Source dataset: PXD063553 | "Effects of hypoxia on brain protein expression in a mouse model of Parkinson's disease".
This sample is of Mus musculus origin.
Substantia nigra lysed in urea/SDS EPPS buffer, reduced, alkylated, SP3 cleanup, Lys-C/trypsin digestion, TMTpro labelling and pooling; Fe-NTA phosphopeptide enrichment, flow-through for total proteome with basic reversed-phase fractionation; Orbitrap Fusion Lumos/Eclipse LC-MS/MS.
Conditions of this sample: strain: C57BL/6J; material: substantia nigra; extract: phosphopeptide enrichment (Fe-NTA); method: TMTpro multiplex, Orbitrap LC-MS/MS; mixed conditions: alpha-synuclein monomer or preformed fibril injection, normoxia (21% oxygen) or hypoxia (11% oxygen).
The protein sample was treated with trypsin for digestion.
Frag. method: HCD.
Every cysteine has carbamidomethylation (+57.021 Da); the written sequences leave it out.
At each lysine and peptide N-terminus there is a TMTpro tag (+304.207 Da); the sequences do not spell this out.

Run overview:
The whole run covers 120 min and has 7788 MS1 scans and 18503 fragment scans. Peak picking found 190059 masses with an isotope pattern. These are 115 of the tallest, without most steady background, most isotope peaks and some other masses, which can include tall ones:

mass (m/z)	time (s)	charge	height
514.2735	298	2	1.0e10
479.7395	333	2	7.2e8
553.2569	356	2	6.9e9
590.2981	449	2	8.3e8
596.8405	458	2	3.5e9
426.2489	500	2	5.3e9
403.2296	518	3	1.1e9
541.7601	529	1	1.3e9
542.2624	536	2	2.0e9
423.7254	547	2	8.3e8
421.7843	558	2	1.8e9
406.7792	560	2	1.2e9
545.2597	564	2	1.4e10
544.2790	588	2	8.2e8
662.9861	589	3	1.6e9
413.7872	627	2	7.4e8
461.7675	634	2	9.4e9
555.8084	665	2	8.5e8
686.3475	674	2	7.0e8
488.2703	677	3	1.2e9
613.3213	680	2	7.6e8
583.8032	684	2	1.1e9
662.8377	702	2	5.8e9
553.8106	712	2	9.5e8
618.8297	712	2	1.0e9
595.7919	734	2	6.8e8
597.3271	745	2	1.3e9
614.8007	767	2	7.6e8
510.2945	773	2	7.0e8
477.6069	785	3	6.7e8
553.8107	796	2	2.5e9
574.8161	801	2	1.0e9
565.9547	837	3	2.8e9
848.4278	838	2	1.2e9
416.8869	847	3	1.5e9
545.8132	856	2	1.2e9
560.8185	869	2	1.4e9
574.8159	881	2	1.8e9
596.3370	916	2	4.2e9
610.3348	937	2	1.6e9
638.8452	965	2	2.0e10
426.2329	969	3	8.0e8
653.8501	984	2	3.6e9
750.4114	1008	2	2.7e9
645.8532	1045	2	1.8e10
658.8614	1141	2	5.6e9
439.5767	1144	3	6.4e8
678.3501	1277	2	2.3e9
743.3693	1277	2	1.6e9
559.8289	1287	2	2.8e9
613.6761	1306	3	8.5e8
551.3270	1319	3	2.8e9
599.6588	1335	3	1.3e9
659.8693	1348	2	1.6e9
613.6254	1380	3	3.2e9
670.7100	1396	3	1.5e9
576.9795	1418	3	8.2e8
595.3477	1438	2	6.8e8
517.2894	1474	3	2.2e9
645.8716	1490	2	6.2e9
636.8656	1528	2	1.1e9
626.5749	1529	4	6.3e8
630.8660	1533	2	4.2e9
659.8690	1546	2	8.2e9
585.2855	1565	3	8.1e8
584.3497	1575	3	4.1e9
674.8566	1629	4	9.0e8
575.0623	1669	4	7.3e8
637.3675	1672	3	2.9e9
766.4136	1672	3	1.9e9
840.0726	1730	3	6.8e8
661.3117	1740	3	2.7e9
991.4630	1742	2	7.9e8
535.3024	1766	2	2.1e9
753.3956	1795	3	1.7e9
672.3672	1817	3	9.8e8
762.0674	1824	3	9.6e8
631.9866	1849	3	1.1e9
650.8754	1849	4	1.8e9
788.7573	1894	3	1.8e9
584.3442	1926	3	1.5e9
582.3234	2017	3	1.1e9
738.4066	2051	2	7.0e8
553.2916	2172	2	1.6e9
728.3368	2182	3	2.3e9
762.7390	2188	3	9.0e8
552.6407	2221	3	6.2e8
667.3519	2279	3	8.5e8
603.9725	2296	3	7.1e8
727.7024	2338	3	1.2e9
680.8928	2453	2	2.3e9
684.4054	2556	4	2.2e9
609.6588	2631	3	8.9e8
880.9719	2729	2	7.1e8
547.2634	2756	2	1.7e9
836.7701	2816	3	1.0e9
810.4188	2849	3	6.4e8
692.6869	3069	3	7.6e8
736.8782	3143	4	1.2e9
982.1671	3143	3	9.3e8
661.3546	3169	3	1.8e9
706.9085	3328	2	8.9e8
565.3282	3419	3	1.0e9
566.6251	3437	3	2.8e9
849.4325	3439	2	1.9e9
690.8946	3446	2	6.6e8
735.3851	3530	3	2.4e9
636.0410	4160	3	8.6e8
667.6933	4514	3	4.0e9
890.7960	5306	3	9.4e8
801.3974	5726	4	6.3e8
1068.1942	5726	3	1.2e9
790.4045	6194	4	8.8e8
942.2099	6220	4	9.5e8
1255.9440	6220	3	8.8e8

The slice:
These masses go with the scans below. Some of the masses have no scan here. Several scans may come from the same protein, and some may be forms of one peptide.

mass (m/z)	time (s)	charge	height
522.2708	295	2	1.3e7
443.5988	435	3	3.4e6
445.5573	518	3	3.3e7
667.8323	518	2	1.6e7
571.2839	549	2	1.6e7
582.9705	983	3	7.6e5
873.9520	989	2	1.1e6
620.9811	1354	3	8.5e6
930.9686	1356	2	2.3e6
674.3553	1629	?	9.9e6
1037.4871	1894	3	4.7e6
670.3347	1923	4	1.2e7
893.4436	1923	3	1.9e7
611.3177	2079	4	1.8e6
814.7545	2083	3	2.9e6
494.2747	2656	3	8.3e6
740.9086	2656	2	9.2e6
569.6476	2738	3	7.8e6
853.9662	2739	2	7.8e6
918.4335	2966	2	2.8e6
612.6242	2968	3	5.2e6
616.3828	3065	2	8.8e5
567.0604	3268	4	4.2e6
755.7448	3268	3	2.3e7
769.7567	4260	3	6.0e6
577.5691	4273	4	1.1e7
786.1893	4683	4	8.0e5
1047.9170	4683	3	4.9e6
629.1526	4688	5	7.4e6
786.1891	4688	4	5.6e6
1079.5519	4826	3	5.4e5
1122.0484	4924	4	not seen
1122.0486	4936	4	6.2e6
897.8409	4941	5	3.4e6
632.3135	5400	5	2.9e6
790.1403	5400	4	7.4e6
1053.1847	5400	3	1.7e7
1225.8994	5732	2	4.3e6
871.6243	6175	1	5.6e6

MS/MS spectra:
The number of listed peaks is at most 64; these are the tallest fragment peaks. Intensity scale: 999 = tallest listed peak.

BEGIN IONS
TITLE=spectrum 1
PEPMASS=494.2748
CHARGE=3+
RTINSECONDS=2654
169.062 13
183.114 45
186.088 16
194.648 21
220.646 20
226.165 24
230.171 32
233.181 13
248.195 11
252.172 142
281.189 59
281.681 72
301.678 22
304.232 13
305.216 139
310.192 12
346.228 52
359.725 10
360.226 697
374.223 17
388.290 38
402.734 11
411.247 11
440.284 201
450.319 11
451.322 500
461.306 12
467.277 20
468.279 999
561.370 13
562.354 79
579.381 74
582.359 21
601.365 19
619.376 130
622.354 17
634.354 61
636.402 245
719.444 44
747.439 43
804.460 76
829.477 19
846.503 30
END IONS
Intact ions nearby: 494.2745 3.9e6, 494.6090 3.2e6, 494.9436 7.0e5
Top hit: YPS[Phospho]LGQK
Probability correct: 0.99
Runners-up: none
Labelled peaks: 186.09 = internal GQ, 226.17 = y1^2+, 281.68 = y2-NH3^2+, 305.22 = intact tag, 310.19 = y3-NH3^2+, 440.28 = a1, 451.32 = y1, 468.28 = b1, 561.37 = y2-H2O, 562.35 = y2-NH3, 579.38 = y2, 619.38 = y3-NH3, 634.35 = b3-H3PO4, 636.40 = y3, 747.44 = b4-H3PO4, 804.46 = b5-H3PO4

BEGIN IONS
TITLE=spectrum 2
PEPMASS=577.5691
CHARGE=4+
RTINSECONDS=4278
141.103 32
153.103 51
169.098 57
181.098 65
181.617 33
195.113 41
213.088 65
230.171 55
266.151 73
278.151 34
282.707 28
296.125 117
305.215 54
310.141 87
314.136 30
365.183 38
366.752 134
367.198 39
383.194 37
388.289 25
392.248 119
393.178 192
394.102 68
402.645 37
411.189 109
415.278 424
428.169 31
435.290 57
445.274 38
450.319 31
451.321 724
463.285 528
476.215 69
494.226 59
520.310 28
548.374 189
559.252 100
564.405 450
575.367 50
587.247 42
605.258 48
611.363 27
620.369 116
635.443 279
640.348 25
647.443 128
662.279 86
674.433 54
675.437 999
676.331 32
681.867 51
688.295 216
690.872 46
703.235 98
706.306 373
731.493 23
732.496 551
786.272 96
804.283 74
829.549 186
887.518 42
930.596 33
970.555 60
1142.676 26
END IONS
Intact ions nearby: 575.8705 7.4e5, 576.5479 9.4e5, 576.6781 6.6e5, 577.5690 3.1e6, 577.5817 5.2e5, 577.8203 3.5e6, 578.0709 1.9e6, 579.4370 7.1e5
Top hit: SALVPDT[Phospho]PPDTPPALK
Probability correct: 0.99
Runners-up: none
Labelled peaks: 141.10 = internal PA-CO, 169.10 = internal PA, 195.11 = internal PP, 213.09 = internal PD, 266.15 = internal PPA, 282.71 = y2^2+, 296.13 = internal PDT-H2O, 305.22 = intact tag, 310.14 = internal PPD, 314.14 = internal PDT, 366.75 = y4^2+, 367.20 = internal TPPA, 392.25 = b1, 394.10 = internal PDT[Phospho], 411.19 = internal PPDT, 415.28 = y5^2+, 435.29 = a2, 445.27 = b2-H2O, 451.32 = y1, 463.29 = b2, 548.37 = a3, 564.41 = y2, 611.36 = y9-H2O^2+, 620.37 = y9^2+, 635.44 = y3, 647.44 = a4, 675.44 = b4, 703.24 = internal PDT[Phospho]PPD, 732.50 = y4, 829.55 = y5, 887.52 = b6, 930.60 = y6, 970.56 = b7-H3PO4, 1142.68 = y8

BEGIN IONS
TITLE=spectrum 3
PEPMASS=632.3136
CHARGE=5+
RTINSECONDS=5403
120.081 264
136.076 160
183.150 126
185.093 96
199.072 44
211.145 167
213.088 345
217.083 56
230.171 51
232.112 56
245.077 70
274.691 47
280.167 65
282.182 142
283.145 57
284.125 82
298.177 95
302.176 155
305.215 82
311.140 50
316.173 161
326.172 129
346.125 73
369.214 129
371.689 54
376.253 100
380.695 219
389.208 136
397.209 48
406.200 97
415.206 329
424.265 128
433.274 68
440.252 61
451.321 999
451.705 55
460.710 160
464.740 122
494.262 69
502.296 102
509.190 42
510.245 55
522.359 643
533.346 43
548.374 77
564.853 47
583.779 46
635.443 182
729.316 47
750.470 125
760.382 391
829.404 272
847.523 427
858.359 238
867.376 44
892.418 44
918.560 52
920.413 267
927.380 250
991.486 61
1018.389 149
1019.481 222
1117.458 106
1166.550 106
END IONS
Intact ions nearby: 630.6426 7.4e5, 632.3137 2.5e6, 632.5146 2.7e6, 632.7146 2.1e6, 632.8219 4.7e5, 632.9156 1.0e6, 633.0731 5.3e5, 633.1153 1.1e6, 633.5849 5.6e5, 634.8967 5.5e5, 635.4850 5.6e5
Top hit: AGS[Phospho]EECVFYTDEVASPLAPDLAK
Probability correct: 0.99
Runners-up: none
Labelled peaks: 120.08 = imm F, 136.08 = imm Y, 183.15 = internal PL-CO, 185.09 = internal SP, 199.07 = internal TD-H2O, 211.15 = internal PL, 213.09 = internal PD, 217.08 = internal TD, 245.08 = internal DE, 280.17 = internal SPL-H2O, 282.18 = internal PLA, 283.15 = internal FY-CO, 284.13 = internal APD, 298.18 = internal SPL, 305.22 = intact tag, 311.14 = internal FY, 326.17 = internal PDL, 346.13 = internal TDE, 369.21 = internal ASPL, 376.25 = b1, 397.21 = internal LAPD, 424.27 = y5^2+, 433.27 = b2, 451.32 = y1, 494.26 = internal PLAPD, 502.30 = b3-H3PO4, 509.19 = internal YTDE, 522.36 = y2, 564.85 = y8^2+, 635.44 = y3, 729.32 = b4, 750.47 = y4, 760.38 = b5-H3PO4, 847.52 = y5, 858.36 = b5, 918.56 = y6, 920.41 = b6-H3PO4, 1018.39 = b6, 1019.48 = b7-H3PO4, 1117.46 = b7, 1166.55 = b8-H3PO4

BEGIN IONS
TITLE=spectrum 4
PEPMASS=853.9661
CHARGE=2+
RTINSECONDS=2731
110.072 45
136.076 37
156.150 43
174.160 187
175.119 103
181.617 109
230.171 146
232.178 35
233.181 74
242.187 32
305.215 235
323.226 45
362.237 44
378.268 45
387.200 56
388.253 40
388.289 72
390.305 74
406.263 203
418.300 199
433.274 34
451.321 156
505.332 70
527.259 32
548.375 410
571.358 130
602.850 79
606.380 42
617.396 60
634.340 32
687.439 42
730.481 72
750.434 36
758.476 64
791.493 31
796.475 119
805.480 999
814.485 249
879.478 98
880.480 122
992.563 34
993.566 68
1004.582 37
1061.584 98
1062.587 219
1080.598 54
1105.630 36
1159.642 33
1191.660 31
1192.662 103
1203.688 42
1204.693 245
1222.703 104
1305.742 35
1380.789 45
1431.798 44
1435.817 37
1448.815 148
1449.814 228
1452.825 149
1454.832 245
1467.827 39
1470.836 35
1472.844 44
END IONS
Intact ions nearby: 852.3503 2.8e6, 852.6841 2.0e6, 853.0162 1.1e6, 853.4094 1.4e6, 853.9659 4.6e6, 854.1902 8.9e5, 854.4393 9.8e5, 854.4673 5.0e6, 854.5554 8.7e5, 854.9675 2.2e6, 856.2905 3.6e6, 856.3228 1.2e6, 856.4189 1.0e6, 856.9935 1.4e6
Top hit: LSTGSELS[Phospho]PK
Probability correct: 0.99
Runners-up: none
Labelled peaks: 305.22 = intact tag, 390.31 = a1, 418.30 = b1, 451.32 = y1, 505.33 = b2, 548.38 = y2, 606.38 = b3, 617.40 = y3-H3PO4, 730.48 = y4-H3PO4, 750.43 = b5, 879.48 = b6, 992.56 = b7, 1061.58 = b8-H3PO4, 1191.66 = y9-H3PO4

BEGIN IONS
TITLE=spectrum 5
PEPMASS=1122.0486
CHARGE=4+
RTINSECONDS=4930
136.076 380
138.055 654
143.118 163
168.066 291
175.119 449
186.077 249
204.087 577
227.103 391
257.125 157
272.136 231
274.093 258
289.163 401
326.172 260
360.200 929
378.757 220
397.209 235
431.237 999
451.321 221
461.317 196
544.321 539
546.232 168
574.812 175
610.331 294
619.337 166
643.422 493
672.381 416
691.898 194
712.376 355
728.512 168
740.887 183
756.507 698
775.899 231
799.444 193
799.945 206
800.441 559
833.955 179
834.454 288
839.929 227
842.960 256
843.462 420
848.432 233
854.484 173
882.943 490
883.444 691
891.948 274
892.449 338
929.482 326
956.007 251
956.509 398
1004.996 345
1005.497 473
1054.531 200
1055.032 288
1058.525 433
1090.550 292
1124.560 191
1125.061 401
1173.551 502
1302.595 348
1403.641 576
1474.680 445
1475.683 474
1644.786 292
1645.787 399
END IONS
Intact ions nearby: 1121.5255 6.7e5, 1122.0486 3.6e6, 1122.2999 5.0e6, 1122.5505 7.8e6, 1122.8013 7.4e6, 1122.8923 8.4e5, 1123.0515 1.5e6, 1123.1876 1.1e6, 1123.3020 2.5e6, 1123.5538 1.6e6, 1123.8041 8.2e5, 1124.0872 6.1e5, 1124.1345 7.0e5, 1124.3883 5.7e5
Top hit: RLS[Phospho]LPNTAWGSQSPEVASYGGGAAVGLATEDEEQQLAANR
Probability correct: 0.98
Runners-up: none
Labelled peaks: 136.08 = imm Y, 175.12 = y1, 227.10 = internal PE, 257.13 = internal QQ, 272.14 = y2-NH3, 289.16 = y2, 326.17 = internal PEV, 360.20 = y3, 378.76 = b4-H3PO4^2+, 397.21 = internal PEVA, 431.24 = y4, 461.32 = b1, 544.32 = y5, 574.81 = b7-H2O^2+, 610.33 = b8-H2O^2+, 619.34 = b8^2+, 643.42 = b3-H3PO4, 672.38 = y6, 691.90 = b10-H3PO4^2+, 712.38 = b9^2+, 740.89 = b10^2+, 756.51 = b4-H3PO4, 799.44 = b12-H3PO4^2+, 799.95 = b12-H3PO4^2+ M+1, 800.44 = y7, 842.96 = b13-H3PO4^2+, 843.46 = b13-H3PO4^2+ M+1, 848.43 = b12^2+, 854.48 = b4, 882.94 = b13-H2O^2+, 883.44 = b13-H2O^2+ M+1, 891.95 = b13^2+, 892.45 = b13^2+ M+1, 929.48 = y8, 956.01 = b15-H3PO4^2+, 956.51 = b15-H3PO4^2+ M+1, 1005.00 = b15^2+, 1005.50 = b15^2+ M+1, 1054.53 = b16^2+, 1055.03 = b16^2+ M+1, 1058.53 = y9, 1124.56 = b18-H2O^2+, 1125.06 = b18-NH3^2+, 1173.55 = y10, 1302.60 = y11, 1403.64 = y12, 1474.68 = y13, 1475.68 = y13 M+1, 1644.79 = y15, 1645.79 = y15 M+1

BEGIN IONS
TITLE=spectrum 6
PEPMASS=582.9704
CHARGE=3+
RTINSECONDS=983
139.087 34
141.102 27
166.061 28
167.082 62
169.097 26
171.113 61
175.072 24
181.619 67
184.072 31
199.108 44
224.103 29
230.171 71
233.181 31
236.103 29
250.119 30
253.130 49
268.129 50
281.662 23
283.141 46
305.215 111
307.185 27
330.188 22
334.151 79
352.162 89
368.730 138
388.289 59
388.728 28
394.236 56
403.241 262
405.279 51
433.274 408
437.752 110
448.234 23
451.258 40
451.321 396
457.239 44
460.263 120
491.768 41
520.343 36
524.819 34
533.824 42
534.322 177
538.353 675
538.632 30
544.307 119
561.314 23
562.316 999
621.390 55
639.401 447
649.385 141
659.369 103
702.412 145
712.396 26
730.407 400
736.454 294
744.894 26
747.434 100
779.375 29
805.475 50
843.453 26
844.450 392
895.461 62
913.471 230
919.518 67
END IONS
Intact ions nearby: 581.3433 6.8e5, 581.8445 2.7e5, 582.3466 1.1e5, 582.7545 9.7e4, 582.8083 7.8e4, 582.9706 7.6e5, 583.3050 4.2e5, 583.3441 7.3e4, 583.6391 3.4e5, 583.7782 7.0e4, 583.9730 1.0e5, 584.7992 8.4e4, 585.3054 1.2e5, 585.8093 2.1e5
Top hit: QEPANS[Phospho]PTSK
Probability correct: 0.99
Runners-up: none
Labelled peaks: 141.10 = internal PA-CO, 169.10 = internal PA, 171.11 = internal PT-CO, 199.11 = internal PT, 283.14 = internal PAN, 305.22 = intact tag, 368.73 = y4^2+, 403.24 = y5-H3PO4^2+, 405.28 = a1, 433.27 = b1, 451.32 = y1, 460.26 = y6-H3PO4^2+, 520.34 = y2-H2O, 534.32 = a2, 538.35 = y2, 544.31 = b2-H2O, 562.32 = b2, 621.39 = y3-H2O, 639.40 = y3, 659.37 = b3, 702.41 = a4, 712.40 = b4-H2O, 730.41 = b4, 736.45 = y4, 805.48 = y5-H3PO4, 844.45 = b5, 913.47 = b6-H3PO4, 919.52 = y6-H3PO4

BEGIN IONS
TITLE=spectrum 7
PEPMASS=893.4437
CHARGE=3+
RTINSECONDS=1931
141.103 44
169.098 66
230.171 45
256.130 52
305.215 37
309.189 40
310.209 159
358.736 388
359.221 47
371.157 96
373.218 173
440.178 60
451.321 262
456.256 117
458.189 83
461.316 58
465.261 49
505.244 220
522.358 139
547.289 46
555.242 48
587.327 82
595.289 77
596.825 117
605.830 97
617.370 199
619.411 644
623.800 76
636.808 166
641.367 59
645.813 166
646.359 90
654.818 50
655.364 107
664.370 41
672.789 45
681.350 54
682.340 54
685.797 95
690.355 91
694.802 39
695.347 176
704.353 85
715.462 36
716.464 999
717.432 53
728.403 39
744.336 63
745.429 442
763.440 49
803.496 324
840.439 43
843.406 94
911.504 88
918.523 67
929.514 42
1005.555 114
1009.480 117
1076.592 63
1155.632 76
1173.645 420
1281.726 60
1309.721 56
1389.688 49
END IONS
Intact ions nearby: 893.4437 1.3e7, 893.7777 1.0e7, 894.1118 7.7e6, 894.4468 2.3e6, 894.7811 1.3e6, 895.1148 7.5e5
Top hit: RSS[Phospho]QPS[Phospho]PTTVPASDSPPAK
Probability correct: 0.40
Runners-up: RS[Phospho]SQPS[Phospho]PTTVPASDSPPAK [0.30]; RSS[Phospho]QPSPTT[Phospho]VPASDSPPAK [0.10]; RSS[Phospho]QPSPT[Phospho]TVPASDSPPAK [0.05]; anything else [0.15]
Labelled peaks for the leading candidate: 141.10 = internal PA-CO, 169.10 = internal PA, 256.13 = internal PAS, 305.22 = intact tag, 309.19 = b3-H3PO4^2+, 310.21 = y3^2+, 358.74 = y4^2+, 371.16 = internal PASD, 373.22 = b4-H3PO4^2+, 451.32 = y1, 458.19 = internal PASDS, 461.32 = b1, 505.24 = b6-H3PO4^2+, 522.36 = y2, 555.24 = internal PASDSP, 587.33 = y9^2+, 617.37 = b3-H3PO4, 619.41 = y3, 654.82 = b9-H3PO4^2+, 694.80 = b9-H2O^2+, 704.35 = b10-H3PO4^2+, 716.46 = y4, 744.34 = b10-H2O^2+, 745.43 = b4-H3PO4, 803.50 = y5, 843.41 = b4, 918.52 = y6, 1005.56 = y7, 1009.48 = b6-H3PO4, 1076.59 = y8, 1155.63 = y9-H2O, 1173.65 = y9

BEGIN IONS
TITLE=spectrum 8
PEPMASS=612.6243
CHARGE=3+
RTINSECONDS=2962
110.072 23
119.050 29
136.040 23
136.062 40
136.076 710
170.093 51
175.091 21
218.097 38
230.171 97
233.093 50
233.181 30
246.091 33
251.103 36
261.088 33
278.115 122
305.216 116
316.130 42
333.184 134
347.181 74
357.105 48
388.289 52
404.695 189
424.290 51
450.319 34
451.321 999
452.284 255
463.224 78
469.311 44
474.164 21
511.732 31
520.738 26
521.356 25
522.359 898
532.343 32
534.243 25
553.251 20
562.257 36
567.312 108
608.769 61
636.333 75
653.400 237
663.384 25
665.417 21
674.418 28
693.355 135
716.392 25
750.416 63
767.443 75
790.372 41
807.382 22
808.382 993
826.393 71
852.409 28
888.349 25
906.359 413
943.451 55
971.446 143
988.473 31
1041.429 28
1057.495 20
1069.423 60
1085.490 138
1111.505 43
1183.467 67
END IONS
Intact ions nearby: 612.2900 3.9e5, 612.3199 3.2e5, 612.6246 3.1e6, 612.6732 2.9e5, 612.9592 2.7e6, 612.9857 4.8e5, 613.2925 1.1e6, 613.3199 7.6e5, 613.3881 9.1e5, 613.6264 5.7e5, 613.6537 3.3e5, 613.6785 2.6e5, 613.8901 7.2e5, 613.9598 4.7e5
Top hit: FDS[Phospho]GDYNMAK
Probability correct: 0.99
Runners-up: none
Labelled peaks: 136.08 = imm Y, 218.10 = internal NM-CO, 246.09 = internal NM, 278.12 = internal YN, 305.22 = intact tag, 424.29 = a1, 451.32 = y1, 452.28 = b1, 522.36 = y2, 567.31 = b2, 636.33 = b3-H3PO4, 653.40 = y3, 693.36 = b4-H3PO4, 750.42 = y4-NH3, 767.44 = y4, 808.38 = b5-H3PO4, 888.35 = b5-H2O, 906.36 = b5, 971.45 = b6-H3PO4, 1041.43 = a6, 1069.42 = b6, 1085.49 = b7-H3PO4, 1183.47 = b7

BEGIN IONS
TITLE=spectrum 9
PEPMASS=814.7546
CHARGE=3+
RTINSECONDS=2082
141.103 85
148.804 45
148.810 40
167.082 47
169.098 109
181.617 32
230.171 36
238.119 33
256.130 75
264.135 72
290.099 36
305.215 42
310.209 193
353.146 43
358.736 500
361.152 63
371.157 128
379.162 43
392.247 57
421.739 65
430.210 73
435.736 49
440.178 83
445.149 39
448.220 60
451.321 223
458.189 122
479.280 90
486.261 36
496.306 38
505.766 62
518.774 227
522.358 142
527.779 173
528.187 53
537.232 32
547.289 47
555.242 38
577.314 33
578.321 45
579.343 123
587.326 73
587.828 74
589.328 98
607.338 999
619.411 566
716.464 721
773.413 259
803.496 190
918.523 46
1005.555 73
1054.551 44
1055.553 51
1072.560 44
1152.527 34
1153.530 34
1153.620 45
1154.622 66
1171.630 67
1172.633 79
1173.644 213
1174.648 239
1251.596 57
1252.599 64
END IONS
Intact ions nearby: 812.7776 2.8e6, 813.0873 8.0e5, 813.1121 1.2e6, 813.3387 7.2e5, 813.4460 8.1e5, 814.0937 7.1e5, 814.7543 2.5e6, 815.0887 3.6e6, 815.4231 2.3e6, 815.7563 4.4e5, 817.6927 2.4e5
Top hit: SSQPS[Phospho]PTTVPASDSPPAK
Probability correct: 0.99
Runners-up: none
Labelled peaks: 141.10 = internal PA-CO, 169.10 = internal PA, 238.12 = internal PAS-H2O, 256.13 = internal PAS, 290.10 = internal SDS, 305.22 = intact tag, 310.21 = y3^2+, 358.74 = y4^2+, 371.16 = internal PASD, 392.25 = b1, 451.32 = y1, 458.19 = internal PASDS, 479.28 = b2, 522.36 = y2, 555.24 = internal PASDSP, 578.32 = y9-H2O^2+, 579.34 = a3, 587.33 = y9^2+, 587.83 = y9^2+ M+1, 589.33 = b3-H2O, 607.34 = b3, 619.41 = y3, 716.46 = y4, 773.41 = b5-H3PO4, 803.50 = y5, 918.52 = y6, 1005.56 = y7, 1072.56 = b8-H3PO4, 1152.53 = b8-H2O, 1153.53 = b8-H2O M+1, 1171.63 = b9-H3PO4, 1172.63 = b9-H3PO4 M+1, 1173.64 = y9, 1174.65 = y9 M+1, 1251.60 = b9-H2O, 1252.60 = b9-H2O M+1

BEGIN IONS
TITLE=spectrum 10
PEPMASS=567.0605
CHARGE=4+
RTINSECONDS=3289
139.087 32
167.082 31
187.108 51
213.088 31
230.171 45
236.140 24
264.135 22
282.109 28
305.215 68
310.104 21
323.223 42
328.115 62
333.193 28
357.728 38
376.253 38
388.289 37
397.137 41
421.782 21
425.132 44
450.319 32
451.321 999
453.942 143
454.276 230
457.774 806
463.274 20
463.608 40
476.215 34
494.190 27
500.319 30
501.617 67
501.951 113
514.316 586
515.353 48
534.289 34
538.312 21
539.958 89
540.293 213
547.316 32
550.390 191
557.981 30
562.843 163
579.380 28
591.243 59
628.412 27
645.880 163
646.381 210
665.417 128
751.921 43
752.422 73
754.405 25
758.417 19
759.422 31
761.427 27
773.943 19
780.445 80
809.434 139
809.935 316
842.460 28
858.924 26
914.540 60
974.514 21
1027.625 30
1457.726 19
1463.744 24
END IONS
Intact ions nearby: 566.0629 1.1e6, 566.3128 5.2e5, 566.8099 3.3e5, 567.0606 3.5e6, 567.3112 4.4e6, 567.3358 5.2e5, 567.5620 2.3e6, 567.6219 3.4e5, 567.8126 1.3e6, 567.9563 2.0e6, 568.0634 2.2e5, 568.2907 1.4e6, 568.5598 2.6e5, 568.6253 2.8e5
Top hit: ALRPGDLPPS[Phospho]PDDVK
Probability correct: 0.99
Runners-up: none
Labelled peaks: 213.09 = internal PD, 305.22 = intact tag, 323.22 = b3^2+, 328.12 = internal PDD, 376.25 = b1, 451.32 = y1, 457.77 = b6^2+, 514.32 = b7^2+, 550.39 = y2, 562.84 = b8^2+, 628.41 = b3-NH3, 645.88 = b10-H3PO4^2+, 646.38 = b10-H3PO4^2+ M+1, 665.42 = y3, 751.92 = b12-H3PO4^2+, 752.42 = b12-H3PO4^2+ M+1, 780.45 = y4, 809.43 = b13-H3PO4^2+, 914.54 = b6, 1027.63 = b7

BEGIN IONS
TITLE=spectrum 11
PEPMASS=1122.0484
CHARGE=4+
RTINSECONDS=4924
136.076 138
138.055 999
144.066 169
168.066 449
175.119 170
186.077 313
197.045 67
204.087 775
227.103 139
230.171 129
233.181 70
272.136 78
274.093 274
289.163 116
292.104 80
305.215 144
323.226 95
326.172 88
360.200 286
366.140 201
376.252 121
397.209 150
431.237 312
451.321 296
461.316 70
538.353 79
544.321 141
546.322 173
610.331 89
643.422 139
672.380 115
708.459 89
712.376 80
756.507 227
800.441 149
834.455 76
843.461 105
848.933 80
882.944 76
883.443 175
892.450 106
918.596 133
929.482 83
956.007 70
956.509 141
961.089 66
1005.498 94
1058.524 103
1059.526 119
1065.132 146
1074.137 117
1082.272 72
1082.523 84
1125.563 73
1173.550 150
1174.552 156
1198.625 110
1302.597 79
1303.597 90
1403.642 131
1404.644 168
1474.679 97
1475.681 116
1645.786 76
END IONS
Top hit: RLS[Phospho]LPNTAWGSQSPEVASYGGGAAVGLATEDEEQQLAANR
Probability correct: 0.40
Runners-up: RLSLPNTAWGSQS[Phospho]PEVASYGGGAAVGLATEDEEQQLAANR [0.30]; RLSLPNT[Phospho]AWGSQSPEVASYGGGAAVGLATEDEEQQLAANR [0.10]; RLSLPNTAWGS[Phospho]QSPEVASYGGGAAVGLATEDEEQQLAANR [0.05]
Labelled peaks for the leading candidate: 136.08 = imm Y, 175.12 = y1, 272.14 = y2-NH3, 289.16 = y2, 305.22 = intact tag, 326.17 = internal PEV, 360.20 = y3, 397.21 = internal PEVA, 431.24 = y4, 461.32 = b1, 544.32 = y5, 610.33 = b8-H2O^2+, 643.42 = b3-H3PO4, 672.38 = y6, 712.38 = b9^2+, 756.51 = b4-H3PO4, 800.44 = y7, 882.94 = b13-H2O^2+, 883.44 = b13-NH3^2+, 929.48 = y8, 956.01 = b15-H3PO4^2+, 956.51 = b15-H3PO4^2+ M+1, 1058.52 = y9, 1059.53 = y9 M+1, 1173.55 = y10, 1174.55 = y10 M+1, 1302.60 = y11, 1303.60 = y11 M+1, 1403.64 = y12, 1404.64 = y12 M+1, 1474.68 = y13, 1475.68 = y13 M+1

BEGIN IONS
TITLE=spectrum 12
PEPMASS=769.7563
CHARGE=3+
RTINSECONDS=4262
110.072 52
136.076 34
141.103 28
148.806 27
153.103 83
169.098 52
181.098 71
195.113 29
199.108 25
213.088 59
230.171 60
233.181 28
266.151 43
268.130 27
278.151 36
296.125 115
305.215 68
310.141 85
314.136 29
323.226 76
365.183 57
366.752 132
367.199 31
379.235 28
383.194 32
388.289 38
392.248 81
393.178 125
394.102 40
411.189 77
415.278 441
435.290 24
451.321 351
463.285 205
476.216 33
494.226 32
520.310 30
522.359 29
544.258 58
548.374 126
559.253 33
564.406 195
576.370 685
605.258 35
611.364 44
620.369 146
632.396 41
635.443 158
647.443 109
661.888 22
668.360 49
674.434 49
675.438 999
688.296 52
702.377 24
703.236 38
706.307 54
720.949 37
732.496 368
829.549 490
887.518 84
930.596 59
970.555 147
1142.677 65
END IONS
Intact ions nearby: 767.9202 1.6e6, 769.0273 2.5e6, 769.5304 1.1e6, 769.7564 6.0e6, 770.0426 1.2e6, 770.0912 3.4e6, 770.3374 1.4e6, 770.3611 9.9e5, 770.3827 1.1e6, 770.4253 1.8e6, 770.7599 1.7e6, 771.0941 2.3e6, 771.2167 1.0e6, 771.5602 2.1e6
The same neutral mass as scan 2, at another charge and at about the same time. Shared peaks include that scan's y3, y4, y4^2+, y5, y5^2+, y6, y8 and y9^2+.
Top hit: SALVPDT[Phospho]PPDTPPALK
Probability correct: 0.99
Runners-up: none
Labelled peaks: 141.10 = internal PA-CO, 169.10 = internal PA, 181.10 = internal TP-H2O, 195.11 = internal PP, 199.11 = internal TP, 213.09 = internal PD, 266.15 = internal PPA, 296.13 = internal PDT-H2O, 305.22 = intact tag, 310.14 = internal PPD, 314.14 = internal PDT, 366.75 = y4^2+, 367.20 = internal TPPA, 379.24 = internal PPAL, 392.25 = b1, 394.10 = internal PDT[Phospho], 411.19 = internal PPDT, 415.28 = y5^2+, 435.29 = a2, 451.32 = y1, 463.29 = b2, 548.37 = a3, 564.41 = y2, 576.37 = b3, 611.36 = y9-H2O^2+, 620.37 = y9^2+, 635.44 = y3, 647.44 = a4, 661.89 = y10-H3PO4^2+, 675.44 = b4, 703.24 = internal PDT[Phospho]PPD, 732.50 = y4, 829.55 = y5, 887.52 = b6, 930.60 = y6, 970.56 = b7-H3PO4, 1142.68 = y8

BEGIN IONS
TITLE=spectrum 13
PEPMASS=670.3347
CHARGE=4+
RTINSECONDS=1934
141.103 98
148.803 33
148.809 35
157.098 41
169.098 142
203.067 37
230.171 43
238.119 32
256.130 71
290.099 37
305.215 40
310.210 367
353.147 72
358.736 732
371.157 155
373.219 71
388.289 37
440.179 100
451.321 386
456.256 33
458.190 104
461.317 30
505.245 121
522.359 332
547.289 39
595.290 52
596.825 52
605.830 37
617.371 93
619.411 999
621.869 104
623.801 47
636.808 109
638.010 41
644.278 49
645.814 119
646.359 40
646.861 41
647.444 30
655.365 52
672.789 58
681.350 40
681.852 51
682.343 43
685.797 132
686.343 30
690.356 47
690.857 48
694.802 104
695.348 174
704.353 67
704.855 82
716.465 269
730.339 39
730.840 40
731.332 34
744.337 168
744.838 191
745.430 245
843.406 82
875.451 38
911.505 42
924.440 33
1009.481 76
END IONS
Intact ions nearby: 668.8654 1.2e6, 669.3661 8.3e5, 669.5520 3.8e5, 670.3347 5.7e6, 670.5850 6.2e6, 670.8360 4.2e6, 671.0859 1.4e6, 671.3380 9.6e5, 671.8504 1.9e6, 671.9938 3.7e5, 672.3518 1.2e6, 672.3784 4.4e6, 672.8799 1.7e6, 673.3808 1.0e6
Against scan 9, this peptide measures about 236.07 Da heavier. Recurring here: that scan's y1, y2, y3, y3^2+, y4 and y4^2+. Shifted by that mass: scan 9's b3 to 843.41 (b4 here).
Top hit: RS[Phospho]SQPS[Phospho]PTTVPASDSPPAK
Probability correct: 0.50
Runners-up: RSS[Phospho]QPS[Phospho]PTTVPASDSPPAK [0.45]
Labelled peaks for the leading candidate: 141.10 = internal PA-CO, 169.10 = internal PA, 203.07 = internal SD, 238.12 = internal PAS-H2O, 256.13 = internal PAS, 290.10 = internal SDS, 305.22 = intact tag, 310.21 = y3^2+, 358.74 = y4^2+, 371.16 = internal PASD, 373.22 = b4-H3PO4^2+, 451.32 = y1, 458.19 = internal PASDS, 461.32 = b1, 505.25 = b6-H3PO4^2+, 522.36 = y2, 617.37 = b3-H3PO4, 619.41 = y3, 644.28 = b8-H2O^2+, 694.80 = b9-H2O^2+, 704.35 = b10-H3PO4^2+, 704.86 = b10-H3PO4^2+ M+1, 716.47 = y4, 744.34 = b10-H2O^2+, 744.84 = b10-H2O^2+ M+1, 745.43 = b4-H3PO4, 843.41 = b4, 1009.48 = b6-H3PO4

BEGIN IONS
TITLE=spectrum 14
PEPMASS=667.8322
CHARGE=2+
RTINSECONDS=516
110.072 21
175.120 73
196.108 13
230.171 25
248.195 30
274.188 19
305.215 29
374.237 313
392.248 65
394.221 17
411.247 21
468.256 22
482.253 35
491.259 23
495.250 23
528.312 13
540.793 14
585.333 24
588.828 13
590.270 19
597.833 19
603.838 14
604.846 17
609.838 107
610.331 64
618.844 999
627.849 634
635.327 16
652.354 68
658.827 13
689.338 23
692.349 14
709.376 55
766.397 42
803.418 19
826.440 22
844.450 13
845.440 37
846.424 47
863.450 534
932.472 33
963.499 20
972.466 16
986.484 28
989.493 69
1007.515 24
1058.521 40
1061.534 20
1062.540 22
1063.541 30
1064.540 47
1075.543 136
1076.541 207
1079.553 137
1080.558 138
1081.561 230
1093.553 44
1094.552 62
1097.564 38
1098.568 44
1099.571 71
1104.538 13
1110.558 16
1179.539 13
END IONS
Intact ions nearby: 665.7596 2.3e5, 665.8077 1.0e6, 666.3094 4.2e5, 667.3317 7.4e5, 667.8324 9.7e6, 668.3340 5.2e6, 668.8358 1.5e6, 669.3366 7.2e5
Top hit: S[Phospho]PGGPGSHVR
Probability correct: 0.99
Runners-up: none
Labelled peaks: 110.07 = imm H, 175.12 = y1, 274.19 = y2, 305.22 = intact tag, 394.22 = y3-NH3, 411.25 = y3, 482.25 = b8-H3PO4^2+, 528.31 = b3-H3PO4, 585.33 = b4-H3PO4, 618.84 = precursor-H3PO4^2+, 635.33 = y6-NH3, 652.35 = y6, 658.83 = precursor-H2O^2+, 692.35 = y7-NH3, 709.38 = y7, 766.40 = y8, 826.44 = b7-H3PO4, 845.44 = y9-H2O, 846.42 = y9-NH3, 863.45 = y9, 963.50 = b8-H3PO4

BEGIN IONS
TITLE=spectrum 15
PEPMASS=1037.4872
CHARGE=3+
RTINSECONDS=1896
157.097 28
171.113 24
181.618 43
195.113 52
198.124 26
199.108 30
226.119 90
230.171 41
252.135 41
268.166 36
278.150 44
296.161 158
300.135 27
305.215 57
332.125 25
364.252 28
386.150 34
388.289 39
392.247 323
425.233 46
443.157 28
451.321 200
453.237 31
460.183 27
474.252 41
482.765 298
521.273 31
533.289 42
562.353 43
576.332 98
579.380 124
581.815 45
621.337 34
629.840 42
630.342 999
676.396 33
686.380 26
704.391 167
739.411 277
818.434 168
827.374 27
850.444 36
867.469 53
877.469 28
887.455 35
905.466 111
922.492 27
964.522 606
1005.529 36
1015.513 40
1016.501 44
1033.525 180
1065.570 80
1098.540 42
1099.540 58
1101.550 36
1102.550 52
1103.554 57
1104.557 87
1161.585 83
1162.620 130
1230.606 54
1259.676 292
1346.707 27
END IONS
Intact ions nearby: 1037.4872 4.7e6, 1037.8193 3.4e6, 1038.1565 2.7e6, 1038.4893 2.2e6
Top hit: SPSQNSQQS[Phospho]FDSSSPPTPQCQK
Probability correct: 0.65
Runners-up: SPSQNSQQSFDS[Phospho]SSPPTPQCQK [0.15]; SPSQNSQQSFDSS[Phospho]SPPTPQCQK [0.10]; SPSQNSQQSFDSSS[Phospho]PPTPQCQK [0.05]
Labelled peaks for the leading candidate: 171.11 = internal PT-CO, 195.11 = internal PP, 198.12 = internal PQ-CO, 199.11 = internal PT, 226.12 = internal PQ, 278.15 = internal PPT-H2O, 296.16 = internal PPT, 305.22 = intact tag, 364.25 = a1, 386.15 = internal PQC, 392.25 = b1, 451.32 = y1, 474.25 = y5-NH3^2+, 482.77 = y5^2+, 521.27 = internal PPTPQ, 533.29 = y6^2+, 562.35 = y2-NH3, 576.33 = b3, 579.38 = y2, 581.82 = y7^2+, 621.34 = y8-H2O^2+, 630.34 = y8^2+, 676.40 = a4, 686.38 = b4-H2O, 704.39 = b4, 739.41 = y3, 818.43 = b5, 850.44 = y4-NH3, 867.47 = y4, 877.47 = a6, 887.46 = b6-H2O, 905.47 = b6, 964.52 = y5, 1005.53 = a7, 1015.51 = b7-H2O, 1016.50 = b7-NH3, 1033.53 = b7, 1065.57 = y6, 1161.59 = b8, 1162.62 = y7, 1230.61 = b9-H3PO4, 1259.68 = y8, 1346.71 = y9

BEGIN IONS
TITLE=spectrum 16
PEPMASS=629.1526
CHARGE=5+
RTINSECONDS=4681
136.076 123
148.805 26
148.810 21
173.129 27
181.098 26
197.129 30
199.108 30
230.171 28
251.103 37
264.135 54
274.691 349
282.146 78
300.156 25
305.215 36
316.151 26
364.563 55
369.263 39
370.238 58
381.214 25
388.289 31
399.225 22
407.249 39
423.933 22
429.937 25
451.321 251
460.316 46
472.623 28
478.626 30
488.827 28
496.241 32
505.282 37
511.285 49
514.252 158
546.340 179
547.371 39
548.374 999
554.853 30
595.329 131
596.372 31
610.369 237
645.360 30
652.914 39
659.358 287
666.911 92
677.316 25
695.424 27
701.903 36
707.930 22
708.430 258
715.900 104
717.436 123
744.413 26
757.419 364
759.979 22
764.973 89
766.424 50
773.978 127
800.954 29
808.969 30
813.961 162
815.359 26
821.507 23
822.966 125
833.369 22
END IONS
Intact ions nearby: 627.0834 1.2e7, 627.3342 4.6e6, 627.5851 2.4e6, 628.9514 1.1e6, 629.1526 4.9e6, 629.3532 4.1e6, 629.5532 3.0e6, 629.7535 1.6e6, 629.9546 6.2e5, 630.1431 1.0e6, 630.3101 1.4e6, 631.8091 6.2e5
Top hit: KLS[Phospho]GDQITLPTTVDYSSVPK
Probability correct: 0.99
Runners-up: none
Labelled peaks: 136.08 = imm Y, 181.10 = internal PT-H2O, 197.13 = internal VP, 199.11 = internal PT, 251.10 = internal YS, 274.69 = y2^2+, 282.15 = internal PTT-H2O, 300.16 = internal PTT, 305.22 = intact tag, 316.15 = internal TVD, 369.26 = b1^2+, 399.23 = internal PTTV, 451.32 = y1, 460.32 = b3-H3PO4^2+, 488.83 = b4-H3PO4^2+, 514.25 = internal PTTVD, 546.34 = b5-H3PO4^2+, 548.37 = y2, 595.33 = b5^2+, 610.37 = b6-H3PO4^2+, 659.36 = b6^2+, 666.91 = b7-H3PO4^2+, 677.32 = internal PTTVDY, 715.90 = b7^2+, 757.42 = b8-H2O^2+, 766.42 = b8^2+, 773.98 = b9-H3PO4^2+, 813.96 = b9-H2O^2+, 821.51 = y5, 822.97 = b9^2+

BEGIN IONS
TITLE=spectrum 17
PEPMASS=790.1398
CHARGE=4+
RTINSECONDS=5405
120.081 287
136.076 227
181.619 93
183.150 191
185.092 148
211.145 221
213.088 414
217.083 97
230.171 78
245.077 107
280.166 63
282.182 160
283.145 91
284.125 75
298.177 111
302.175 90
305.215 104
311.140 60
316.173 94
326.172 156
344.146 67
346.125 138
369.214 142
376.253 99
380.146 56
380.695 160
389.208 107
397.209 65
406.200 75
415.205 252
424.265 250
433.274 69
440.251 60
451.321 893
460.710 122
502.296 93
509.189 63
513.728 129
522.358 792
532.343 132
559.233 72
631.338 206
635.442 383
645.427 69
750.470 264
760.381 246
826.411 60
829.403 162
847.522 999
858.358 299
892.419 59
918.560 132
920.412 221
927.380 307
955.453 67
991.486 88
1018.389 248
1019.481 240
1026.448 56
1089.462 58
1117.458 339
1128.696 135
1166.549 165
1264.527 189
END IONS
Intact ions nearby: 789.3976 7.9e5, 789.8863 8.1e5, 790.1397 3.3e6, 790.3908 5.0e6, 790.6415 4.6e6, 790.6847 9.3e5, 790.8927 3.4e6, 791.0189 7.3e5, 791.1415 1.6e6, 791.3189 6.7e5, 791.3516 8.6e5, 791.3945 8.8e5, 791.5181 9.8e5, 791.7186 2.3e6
Same neutral mass as scan 3, in a different charge state and at about the same time. Shared peaks include scan 3's b7, y1, y2, y3, y4, y5, y5^2+ and y6.
Top hit: AGS[Phospho]EECVFYTDEVASPLAPDLAK
Probability correct: 0.99
Runners-up: none
Labelled peaks: 120.08 = imm F, 136.08 = imm Y, 183.15 = internal PL-CO, 185.09 = internal SP, 211.15 = internal PL, 213.09 = internal PD, 217.08 = internal TD, 245.08 = internal DE, 280.17 = internal SPL-H2O, 282.18 = internal PLA, 283.15 = internal FY-CO, 284.13 = internal APD, 298.18 = internal SPL, 305.22 = intact tag, 311.14 = internal FY, 326.17 = internal PDL, 344.15 = internal DEV, 346.13 = internal TDE, 369.21 = internal ASPL, 376.25 = b1, 380.15 = internal YTD, 397.21 = internal LAPD, 424.27 = y5^2+, 433.27 = b2, 451.32 = y1, 502.30 = b3-H3PO4, 509.19 = internal YTDE, 522.36 = y2, 631.34 = b4-H3PO4, 635.44 = y3, 750.47 = y4, 760.38 = b5-H3PO4, 847.52 = y5, 858.36 = b5, 918.56 = y6, 920.41 = b6-H3PO4, 1018.39 = b6, 1019.48 = b7-H3PO4, 1089.46 = a7, 1117.46 = b7, 1128.70 = y8, 1166.55 = b8-H3PO4, 1264.53 = b8

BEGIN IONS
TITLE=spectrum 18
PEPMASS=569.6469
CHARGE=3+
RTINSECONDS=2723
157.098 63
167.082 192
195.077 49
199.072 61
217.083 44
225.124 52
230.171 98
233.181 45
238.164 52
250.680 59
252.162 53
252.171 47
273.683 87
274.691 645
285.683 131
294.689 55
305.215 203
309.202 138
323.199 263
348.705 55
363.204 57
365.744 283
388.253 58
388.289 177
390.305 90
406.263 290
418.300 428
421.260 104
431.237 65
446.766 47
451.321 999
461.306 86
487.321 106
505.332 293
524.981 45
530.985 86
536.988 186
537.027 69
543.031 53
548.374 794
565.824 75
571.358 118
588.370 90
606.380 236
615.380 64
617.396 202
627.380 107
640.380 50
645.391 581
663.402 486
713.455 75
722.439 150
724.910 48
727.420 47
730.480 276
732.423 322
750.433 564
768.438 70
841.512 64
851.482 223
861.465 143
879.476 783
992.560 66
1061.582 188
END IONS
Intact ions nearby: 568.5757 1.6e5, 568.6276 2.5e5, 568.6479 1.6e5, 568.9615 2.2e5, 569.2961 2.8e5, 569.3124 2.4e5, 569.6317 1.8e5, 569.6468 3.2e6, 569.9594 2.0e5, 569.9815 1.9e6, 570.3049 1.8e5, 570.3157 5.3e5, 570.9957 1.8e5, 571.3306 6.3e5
The same neutral mass as scan 4, in a different charge state and at about the same time. Shared peaks include scan 4's b1, b2, b3, b5, b6, b7, y1 and y2.
Top hit: LSTGSELS[Phospho]PK
Probability correct: 0.99
Runners-up: none
Labelled peaks: 199.07 = internal SE-H2O, 217.08 = internal SE, 274.69 = y2^2+, 305.22 = intact tag, 309.20 = y3-H3PO4^2+, 365.74 = y4-H3PO4^2+, 390.31 = a1, 418.30 = b1, 451.32 = y1, 487.32 = b2-H2O, 505.33 = b2, 536.99 = precursor-H3PO4^3+, 548.37 = y2, 588.37 = b3-H2O, 606.38 = b3, 617.40 = y3-H3PO4, 645.39 = b4-H2O, 663.40 = b4, 722.44 = a5, 730.48 = y4-H3PO4, 732.42 = b5-H2O, 750.43 = b5, 851.48 = a6, 861.47 = b6-H2O, 879.48 = b6, 992.56 = b7, 1061.58 = b8-H3PO4

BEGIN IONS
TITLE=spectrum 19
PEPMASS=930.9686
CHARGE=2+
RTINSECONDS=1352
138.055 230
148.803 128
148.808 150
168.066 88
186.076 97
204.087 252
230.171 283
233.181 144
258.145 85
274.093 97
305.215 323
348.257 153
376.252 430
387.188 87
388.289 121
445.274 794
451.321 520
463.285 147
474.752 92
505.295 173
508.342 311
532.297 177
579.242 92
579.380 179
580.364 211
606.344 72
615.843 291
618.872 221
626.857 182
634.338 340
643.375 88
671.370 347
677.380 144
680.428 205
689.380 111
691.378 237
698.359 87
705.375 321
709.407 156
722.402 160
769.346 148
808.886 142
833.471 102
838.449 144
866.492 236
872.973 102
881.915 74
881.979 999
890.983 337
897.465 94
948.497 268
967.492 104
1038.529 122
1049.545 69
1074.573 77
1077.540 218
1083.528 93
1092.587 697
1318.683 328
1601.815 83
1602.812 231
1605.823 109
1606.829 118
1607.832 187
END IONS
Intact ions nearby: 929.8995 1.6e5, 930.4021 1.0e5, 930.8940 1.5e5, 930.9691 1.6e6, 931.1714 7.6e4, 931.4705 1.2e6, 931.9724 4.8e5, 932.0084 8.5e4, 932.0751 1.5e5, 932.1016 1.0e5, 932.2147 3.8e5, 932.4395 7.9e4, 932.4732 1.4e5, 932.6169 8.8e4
Top hit: AS[Phospho]PEPEGETAGK
Probability correct: 0.99
Runners-up: none
Labelled peaks: 305.22 = intact tag, 348.26 = a1, 376.25 = b1, 445.27 = b2-H3PO4, 451.32 = y1, 508.34 = y2, 579.38 = y3, 671.37 = b4-H3PO4, 680.43 = y4, 769.35 = b4, 866.49 = y6, 881.98 = precursor-H3PO4^2+, 897.47 = b6-H3PO4, 1074.57 = y8-H2O, 1083.53 = b8-H3PO4, 1092.59 = y8, 1318.68 = y10

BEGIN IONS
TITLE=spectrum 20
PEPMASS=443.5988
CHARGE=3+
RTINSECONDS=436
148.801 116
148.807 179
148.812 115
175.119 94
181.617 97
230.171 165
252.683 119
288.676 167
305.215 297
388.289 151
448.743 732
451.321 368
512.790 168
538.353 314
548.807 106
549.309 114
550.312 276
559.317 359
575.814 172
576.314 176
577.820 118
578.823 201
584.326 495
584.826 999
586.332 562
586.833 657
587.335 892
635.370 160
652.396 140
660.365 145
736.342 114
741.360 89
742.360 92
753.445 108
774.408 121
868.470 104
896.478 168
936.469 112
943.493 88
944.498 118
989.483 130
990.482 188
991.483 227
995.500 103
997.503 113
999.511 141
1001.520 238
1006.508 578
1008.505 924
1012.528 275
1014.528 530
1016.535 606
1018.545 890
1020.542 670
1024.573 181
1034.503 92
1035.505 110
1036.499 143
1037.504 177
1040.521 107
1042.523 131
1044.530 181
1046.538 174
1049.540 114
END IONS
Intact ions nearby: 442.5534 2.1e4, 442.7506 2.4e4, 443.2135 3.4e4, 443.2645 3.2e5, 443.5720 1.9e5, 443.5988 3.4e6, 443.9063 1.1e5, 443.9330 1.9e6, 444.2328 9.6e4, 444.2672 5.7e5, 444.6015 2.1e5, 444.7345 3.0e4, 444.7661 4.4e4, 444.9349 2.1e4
Top hit: RGSADSK
Probability correct: 0.90
Runners-up: none
Labelled peaks: 305.22 = intact tag, 451.32 = y1, 538.35 = y2, 635.37 = y3-H2O, 774.41 = b5-NH3, 868.47 = y6

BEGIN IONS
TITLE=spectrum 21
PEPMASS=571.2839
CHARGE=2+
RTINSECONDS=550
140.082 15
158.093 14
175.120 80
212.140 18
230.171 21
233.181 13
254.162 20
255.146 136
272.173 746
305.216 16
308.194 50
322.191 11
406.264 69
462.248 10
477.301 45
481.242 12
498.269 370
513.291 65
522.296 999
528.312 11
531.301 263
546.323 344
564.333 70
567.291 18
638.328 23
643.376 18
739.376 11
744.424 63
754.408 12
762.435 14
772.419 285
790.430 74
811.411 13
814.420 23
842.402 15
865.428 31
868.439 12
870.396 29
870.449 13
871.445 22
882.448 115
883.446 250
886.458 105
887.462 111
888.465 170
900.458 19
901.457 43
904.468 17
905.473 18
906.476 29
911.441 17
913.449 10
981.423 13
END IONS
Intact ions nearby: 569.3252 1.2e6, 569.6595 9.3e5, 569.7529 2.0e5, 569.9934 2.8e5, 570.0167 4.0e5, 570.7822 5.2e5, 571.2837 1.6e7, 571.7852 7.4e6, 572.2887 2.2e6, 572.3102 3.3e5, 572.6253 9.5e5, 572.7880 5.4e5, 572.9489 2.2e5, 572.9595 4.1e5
Top hit: TAS[Phospho]PEPR
Probability correct: 0.99
Runners-up: none
Labelled peaks: 158.09 = y1-NH3, 175.12 = y1, 254.16 = y2-H2O, 255.15 = y2-NH3, 272.17 = y2, 305.22 = intact tag, 406.26 = b1, 477.30 = b2, 481.24 = y4-NH3, 498.27 = y4, 522.30 = precursor-H3PO4^2+, 546.32 = b3-H3PO4, 567.29 = y5-H3PO4, 638.33 = y6-H3PO4, 643.38 = b4-H3PO4, 772.42 = b5-H3PO4, 842.40 = a5, 870.40 = b5

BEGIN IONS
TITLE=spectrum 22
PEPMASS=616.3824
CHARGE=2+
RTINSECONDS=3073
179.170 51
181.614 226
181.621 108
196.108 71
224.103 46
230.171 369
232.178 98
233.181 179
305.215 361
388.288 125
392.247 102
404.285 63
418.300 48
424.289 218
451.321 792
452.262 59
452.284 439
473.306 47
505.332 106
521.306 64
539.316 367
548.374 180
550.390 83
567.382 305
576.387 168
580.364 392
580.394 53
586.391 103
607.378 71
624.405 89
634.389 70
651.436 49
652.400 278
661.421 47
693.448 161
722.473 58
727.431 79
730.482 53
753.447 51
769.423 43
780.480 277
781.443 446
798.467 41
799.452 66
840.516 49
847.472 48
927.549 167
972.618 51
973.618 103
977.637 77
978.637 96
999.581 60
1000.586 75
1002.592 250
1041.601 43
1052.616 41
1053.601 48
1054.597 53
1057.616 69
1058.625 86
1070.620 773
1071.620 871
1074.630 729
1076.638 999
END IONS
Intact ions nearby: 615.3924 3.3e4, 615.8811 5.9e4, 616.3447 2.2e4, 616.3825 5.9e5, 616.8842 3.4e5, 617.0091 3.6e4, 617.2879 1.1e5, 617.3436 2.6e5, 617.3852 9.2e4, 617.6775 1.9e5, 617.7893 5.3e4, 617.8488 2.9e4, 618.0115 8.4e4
Top hit: no reliable match

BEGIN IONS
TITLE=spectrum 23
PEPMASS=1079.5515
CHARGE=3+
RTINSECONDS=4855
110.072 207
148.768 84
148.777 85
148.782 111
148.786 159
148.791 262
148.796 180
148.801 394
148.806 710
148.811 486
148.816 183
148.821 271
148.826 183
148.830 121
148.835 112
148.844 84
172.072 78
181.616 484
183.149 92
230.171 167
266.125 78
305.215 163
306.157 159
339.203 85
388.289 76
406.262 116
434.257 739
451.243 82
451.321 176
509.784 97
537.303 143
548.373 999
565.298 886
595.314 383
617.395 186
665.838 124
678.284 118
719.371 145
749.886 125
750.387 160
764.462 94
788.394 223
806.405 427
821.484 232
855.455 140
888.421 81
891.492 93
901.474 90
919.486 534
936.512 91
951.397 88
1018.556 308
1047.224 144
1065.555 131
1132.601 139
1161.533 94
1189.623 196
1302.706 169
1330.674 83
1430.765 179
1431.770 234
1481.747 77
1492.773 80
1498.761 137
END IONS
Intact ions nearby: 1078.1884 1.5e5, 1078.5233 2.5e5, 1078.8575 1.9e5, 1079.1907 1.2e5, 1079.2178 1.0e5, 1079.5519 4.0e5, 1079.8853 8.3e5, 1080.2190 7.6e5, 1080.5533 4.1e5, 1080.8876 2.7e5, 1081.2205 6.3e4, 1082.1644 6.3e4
Top hit: EMPGSLVNGLQPLPAHQEN[Deamidated]GFS[Phospho]PK
Probability correct: 0.90
Runners-up: none
Labelled peaks: 110.07 = imm H, 172.07 = internal NG, 266.13 = internal HQ, 305.22 = intact tag, 306.16 = internal PAH, 339.20 = internal LQP, 406.26 = a1, 434.26 = b1, 451.32 = y1, 537.30 = a2, 548.37 = y2, 565.30 = b2, 617.40 = y3-H3PO4, 665.84 = y9-H3PO4^2+, 678.28 = internal PAHQEN[Deamidated], 719.37 = b4, 749.89 = y11-H3PO4^2+, 750.39 = y11-H3PO4^2+ M+1, 764.46 = y4-H3PO4, 788.39 = b5-H2O, 806.41 = b5, 821.48 = y5-H3PO4, 891.49 = a6, 901.47 = b6-H2O, 919.49 = b6, 936.51 = y6-H3PO4, 1018.56 = b7, 1065.56 = y7-H3PO4, 1132.60 = b8, 1189.62 = b9, 1302.71 = b10, 1330.67 = y9-H3PO4, 1430.77 = b11, 1431.77 = b11 M+1, 1498.76 = y11-H3PO4

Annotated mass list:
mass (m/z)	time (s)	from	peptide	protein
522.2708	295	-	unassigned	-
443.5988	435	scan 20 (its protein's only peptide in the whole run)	RGSADSK	Wdr88 (rests on one peptide)
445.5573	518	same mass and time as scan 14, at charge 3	S[Phospho]PGGPGSHVR	Trim3
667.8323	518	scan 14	S[Phospho]PGGPGSHVR	Trim3
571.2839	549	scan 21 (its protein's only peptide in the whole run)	TAS[Phospho]PEPR	Champ1 (rests on one peptide)
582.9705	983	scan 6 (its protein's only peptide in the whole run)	QEPANS[Phospho]PTSK	Tmem132c (rests on one peptide)
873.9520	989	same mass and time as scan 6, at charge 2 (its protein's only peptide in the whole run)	QEPANS[Phospho]PTSK	Tmem132c (rests on one peptide)
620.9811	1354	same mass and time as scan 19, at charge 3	AS[Phospho]PEPEGETAGK	Irf2bp1
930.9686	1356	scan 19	AS[Phospho]PEPEGETAGK	Irf2bp1
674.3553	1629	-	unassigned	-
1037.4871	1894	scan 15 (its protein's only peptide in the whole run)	SPSQNSQQS[Phospho]FDSSSPPTPQCQK (site uncertain)	Bcr (rests on one peptide)
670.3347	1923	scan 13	RS[Phospho]SQPS[Phospho]PTTVPASDSPPAK (site uncertain)	Map7d1
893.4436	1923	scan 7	RSS[Phospho]QPS[Phospho]PTTVPASDSPPAK (site uncertain)	Map7d1
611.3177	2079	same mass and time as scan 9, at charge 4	SSQPS[Phospho]PTTVPASDSPPAK	Map7d1
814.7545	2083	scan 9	SSQPS[Phospho]PTTVPASDSPPAK	Map7d1
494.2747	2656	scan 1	YPS[Phospho]LGQK	Ensa
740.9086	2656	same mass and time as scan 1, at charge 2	YPS[Phospho]LGQK	Ensa
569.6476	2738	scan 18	LSTGSELS[Phospho]PK	Map7d1
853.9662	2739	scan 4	LSTGSELS[Phospho]PK	Map7d1
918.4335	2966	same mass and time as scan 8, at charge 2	FDS[Phospho]GDYNMAK	Ensa (or a close relative)
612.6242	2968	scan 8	FDS[Phospho]GDYNMAK	Ensa (or a close relative)
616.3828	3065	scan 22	unassigned	-
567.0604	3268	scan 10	ALRPGDLPPS[Phospho]PDDVK	Trim3
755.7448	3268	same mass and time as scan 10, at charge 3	ALRPGDLPPS[Phospho]PDDVK	Trim3
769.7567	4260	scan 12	SALVPDT[Phospho]PPDTPPALK	Map7d1
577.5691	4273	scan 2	SALVPDT[Phospho]PPDTPPALK	Map7d1
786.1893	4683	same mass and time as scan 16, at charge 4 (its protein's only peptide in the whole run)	KLS[Phospho]GDQITLPTTVDYSSVPK	Ebag9 (rests on one peptide)
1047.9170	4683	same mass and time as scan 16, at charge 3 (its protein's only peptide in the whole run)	KLS[Phospho]GDQITLPTTVDYSSVPK	Ebag9 (rests on one peptide)
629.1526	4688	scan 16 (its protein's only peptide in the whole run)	KLS[Phospho]GDQITLPTTVDYSSVPK	Ebag9 (rests on one peptide)
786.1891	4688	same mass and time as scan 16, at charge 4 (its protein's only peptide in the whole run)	KLS[Phospho]GDQITLPTTVDYSSVPK	Ebag9 (rests on one peptide)
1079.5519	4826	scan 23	EMPGSLVNGLQPLPAHQEN[Deamidated]GFS[Phospho]PK	Map7d1
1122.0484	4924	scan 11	RLS[Phospho]LPNTAWGSQSPEVASYGGGAAVGLATEDEEQQLAANR (site uncertain)	Mtss2
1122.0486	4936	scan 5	RLS[Phospho]LPNTAWGSQSPEVASYGGGAAVGLATEDEEQQLAANR	Mtss2
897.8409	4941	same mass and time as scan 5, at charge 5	RLS[Phospho]LPNTAWGSQSPEVASYGGGAAVGLATEDEEQQLAANR	Mtss2
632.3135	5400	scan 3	AGS[Phospho]EECVFYTDEVASPLAPDLAK	Mtss2
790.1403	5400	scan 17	AGS[Phospho]EECVFYTDEVASPLAPDLAK	Mtss2
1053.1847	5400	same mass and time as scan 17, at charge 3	AGS[Phospho]EECVFYTDEVASPLAPDLAK	Mtss2
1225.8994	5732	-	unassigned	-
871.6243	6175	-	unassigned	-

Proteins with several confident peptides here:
- Scans 1 and 8: 2 peptides of Alpha-endosulfine (Ensa, P60840). These scans cover residues 41-47 and 65-74 of its 121 residues. 1 of the peptides could also come from a close relative.
- Scans 2, 4, 7, 9, 12, 13, 18 and 23: 5 peptides of MAP7 domain-containing protein 1 (Map7d1, A2AJI0). These scans cover residues 43-58, 113-131, 453-462 and 784-807 of its 846 residues.
- Scans 3, 5, 11 and 17: 2 peptides of Protein MTSS 2 (Mtss2, Q6P9S0). These scans cover residues 573-595 and 600-639 of its 715 residues.
- Scans 10 and 14: 2 peptides of Tripartite motif-containing protein 3 (Trim3, Q9R1R2). These scans cover residues 418-432 and 437-446 of its 744 residues.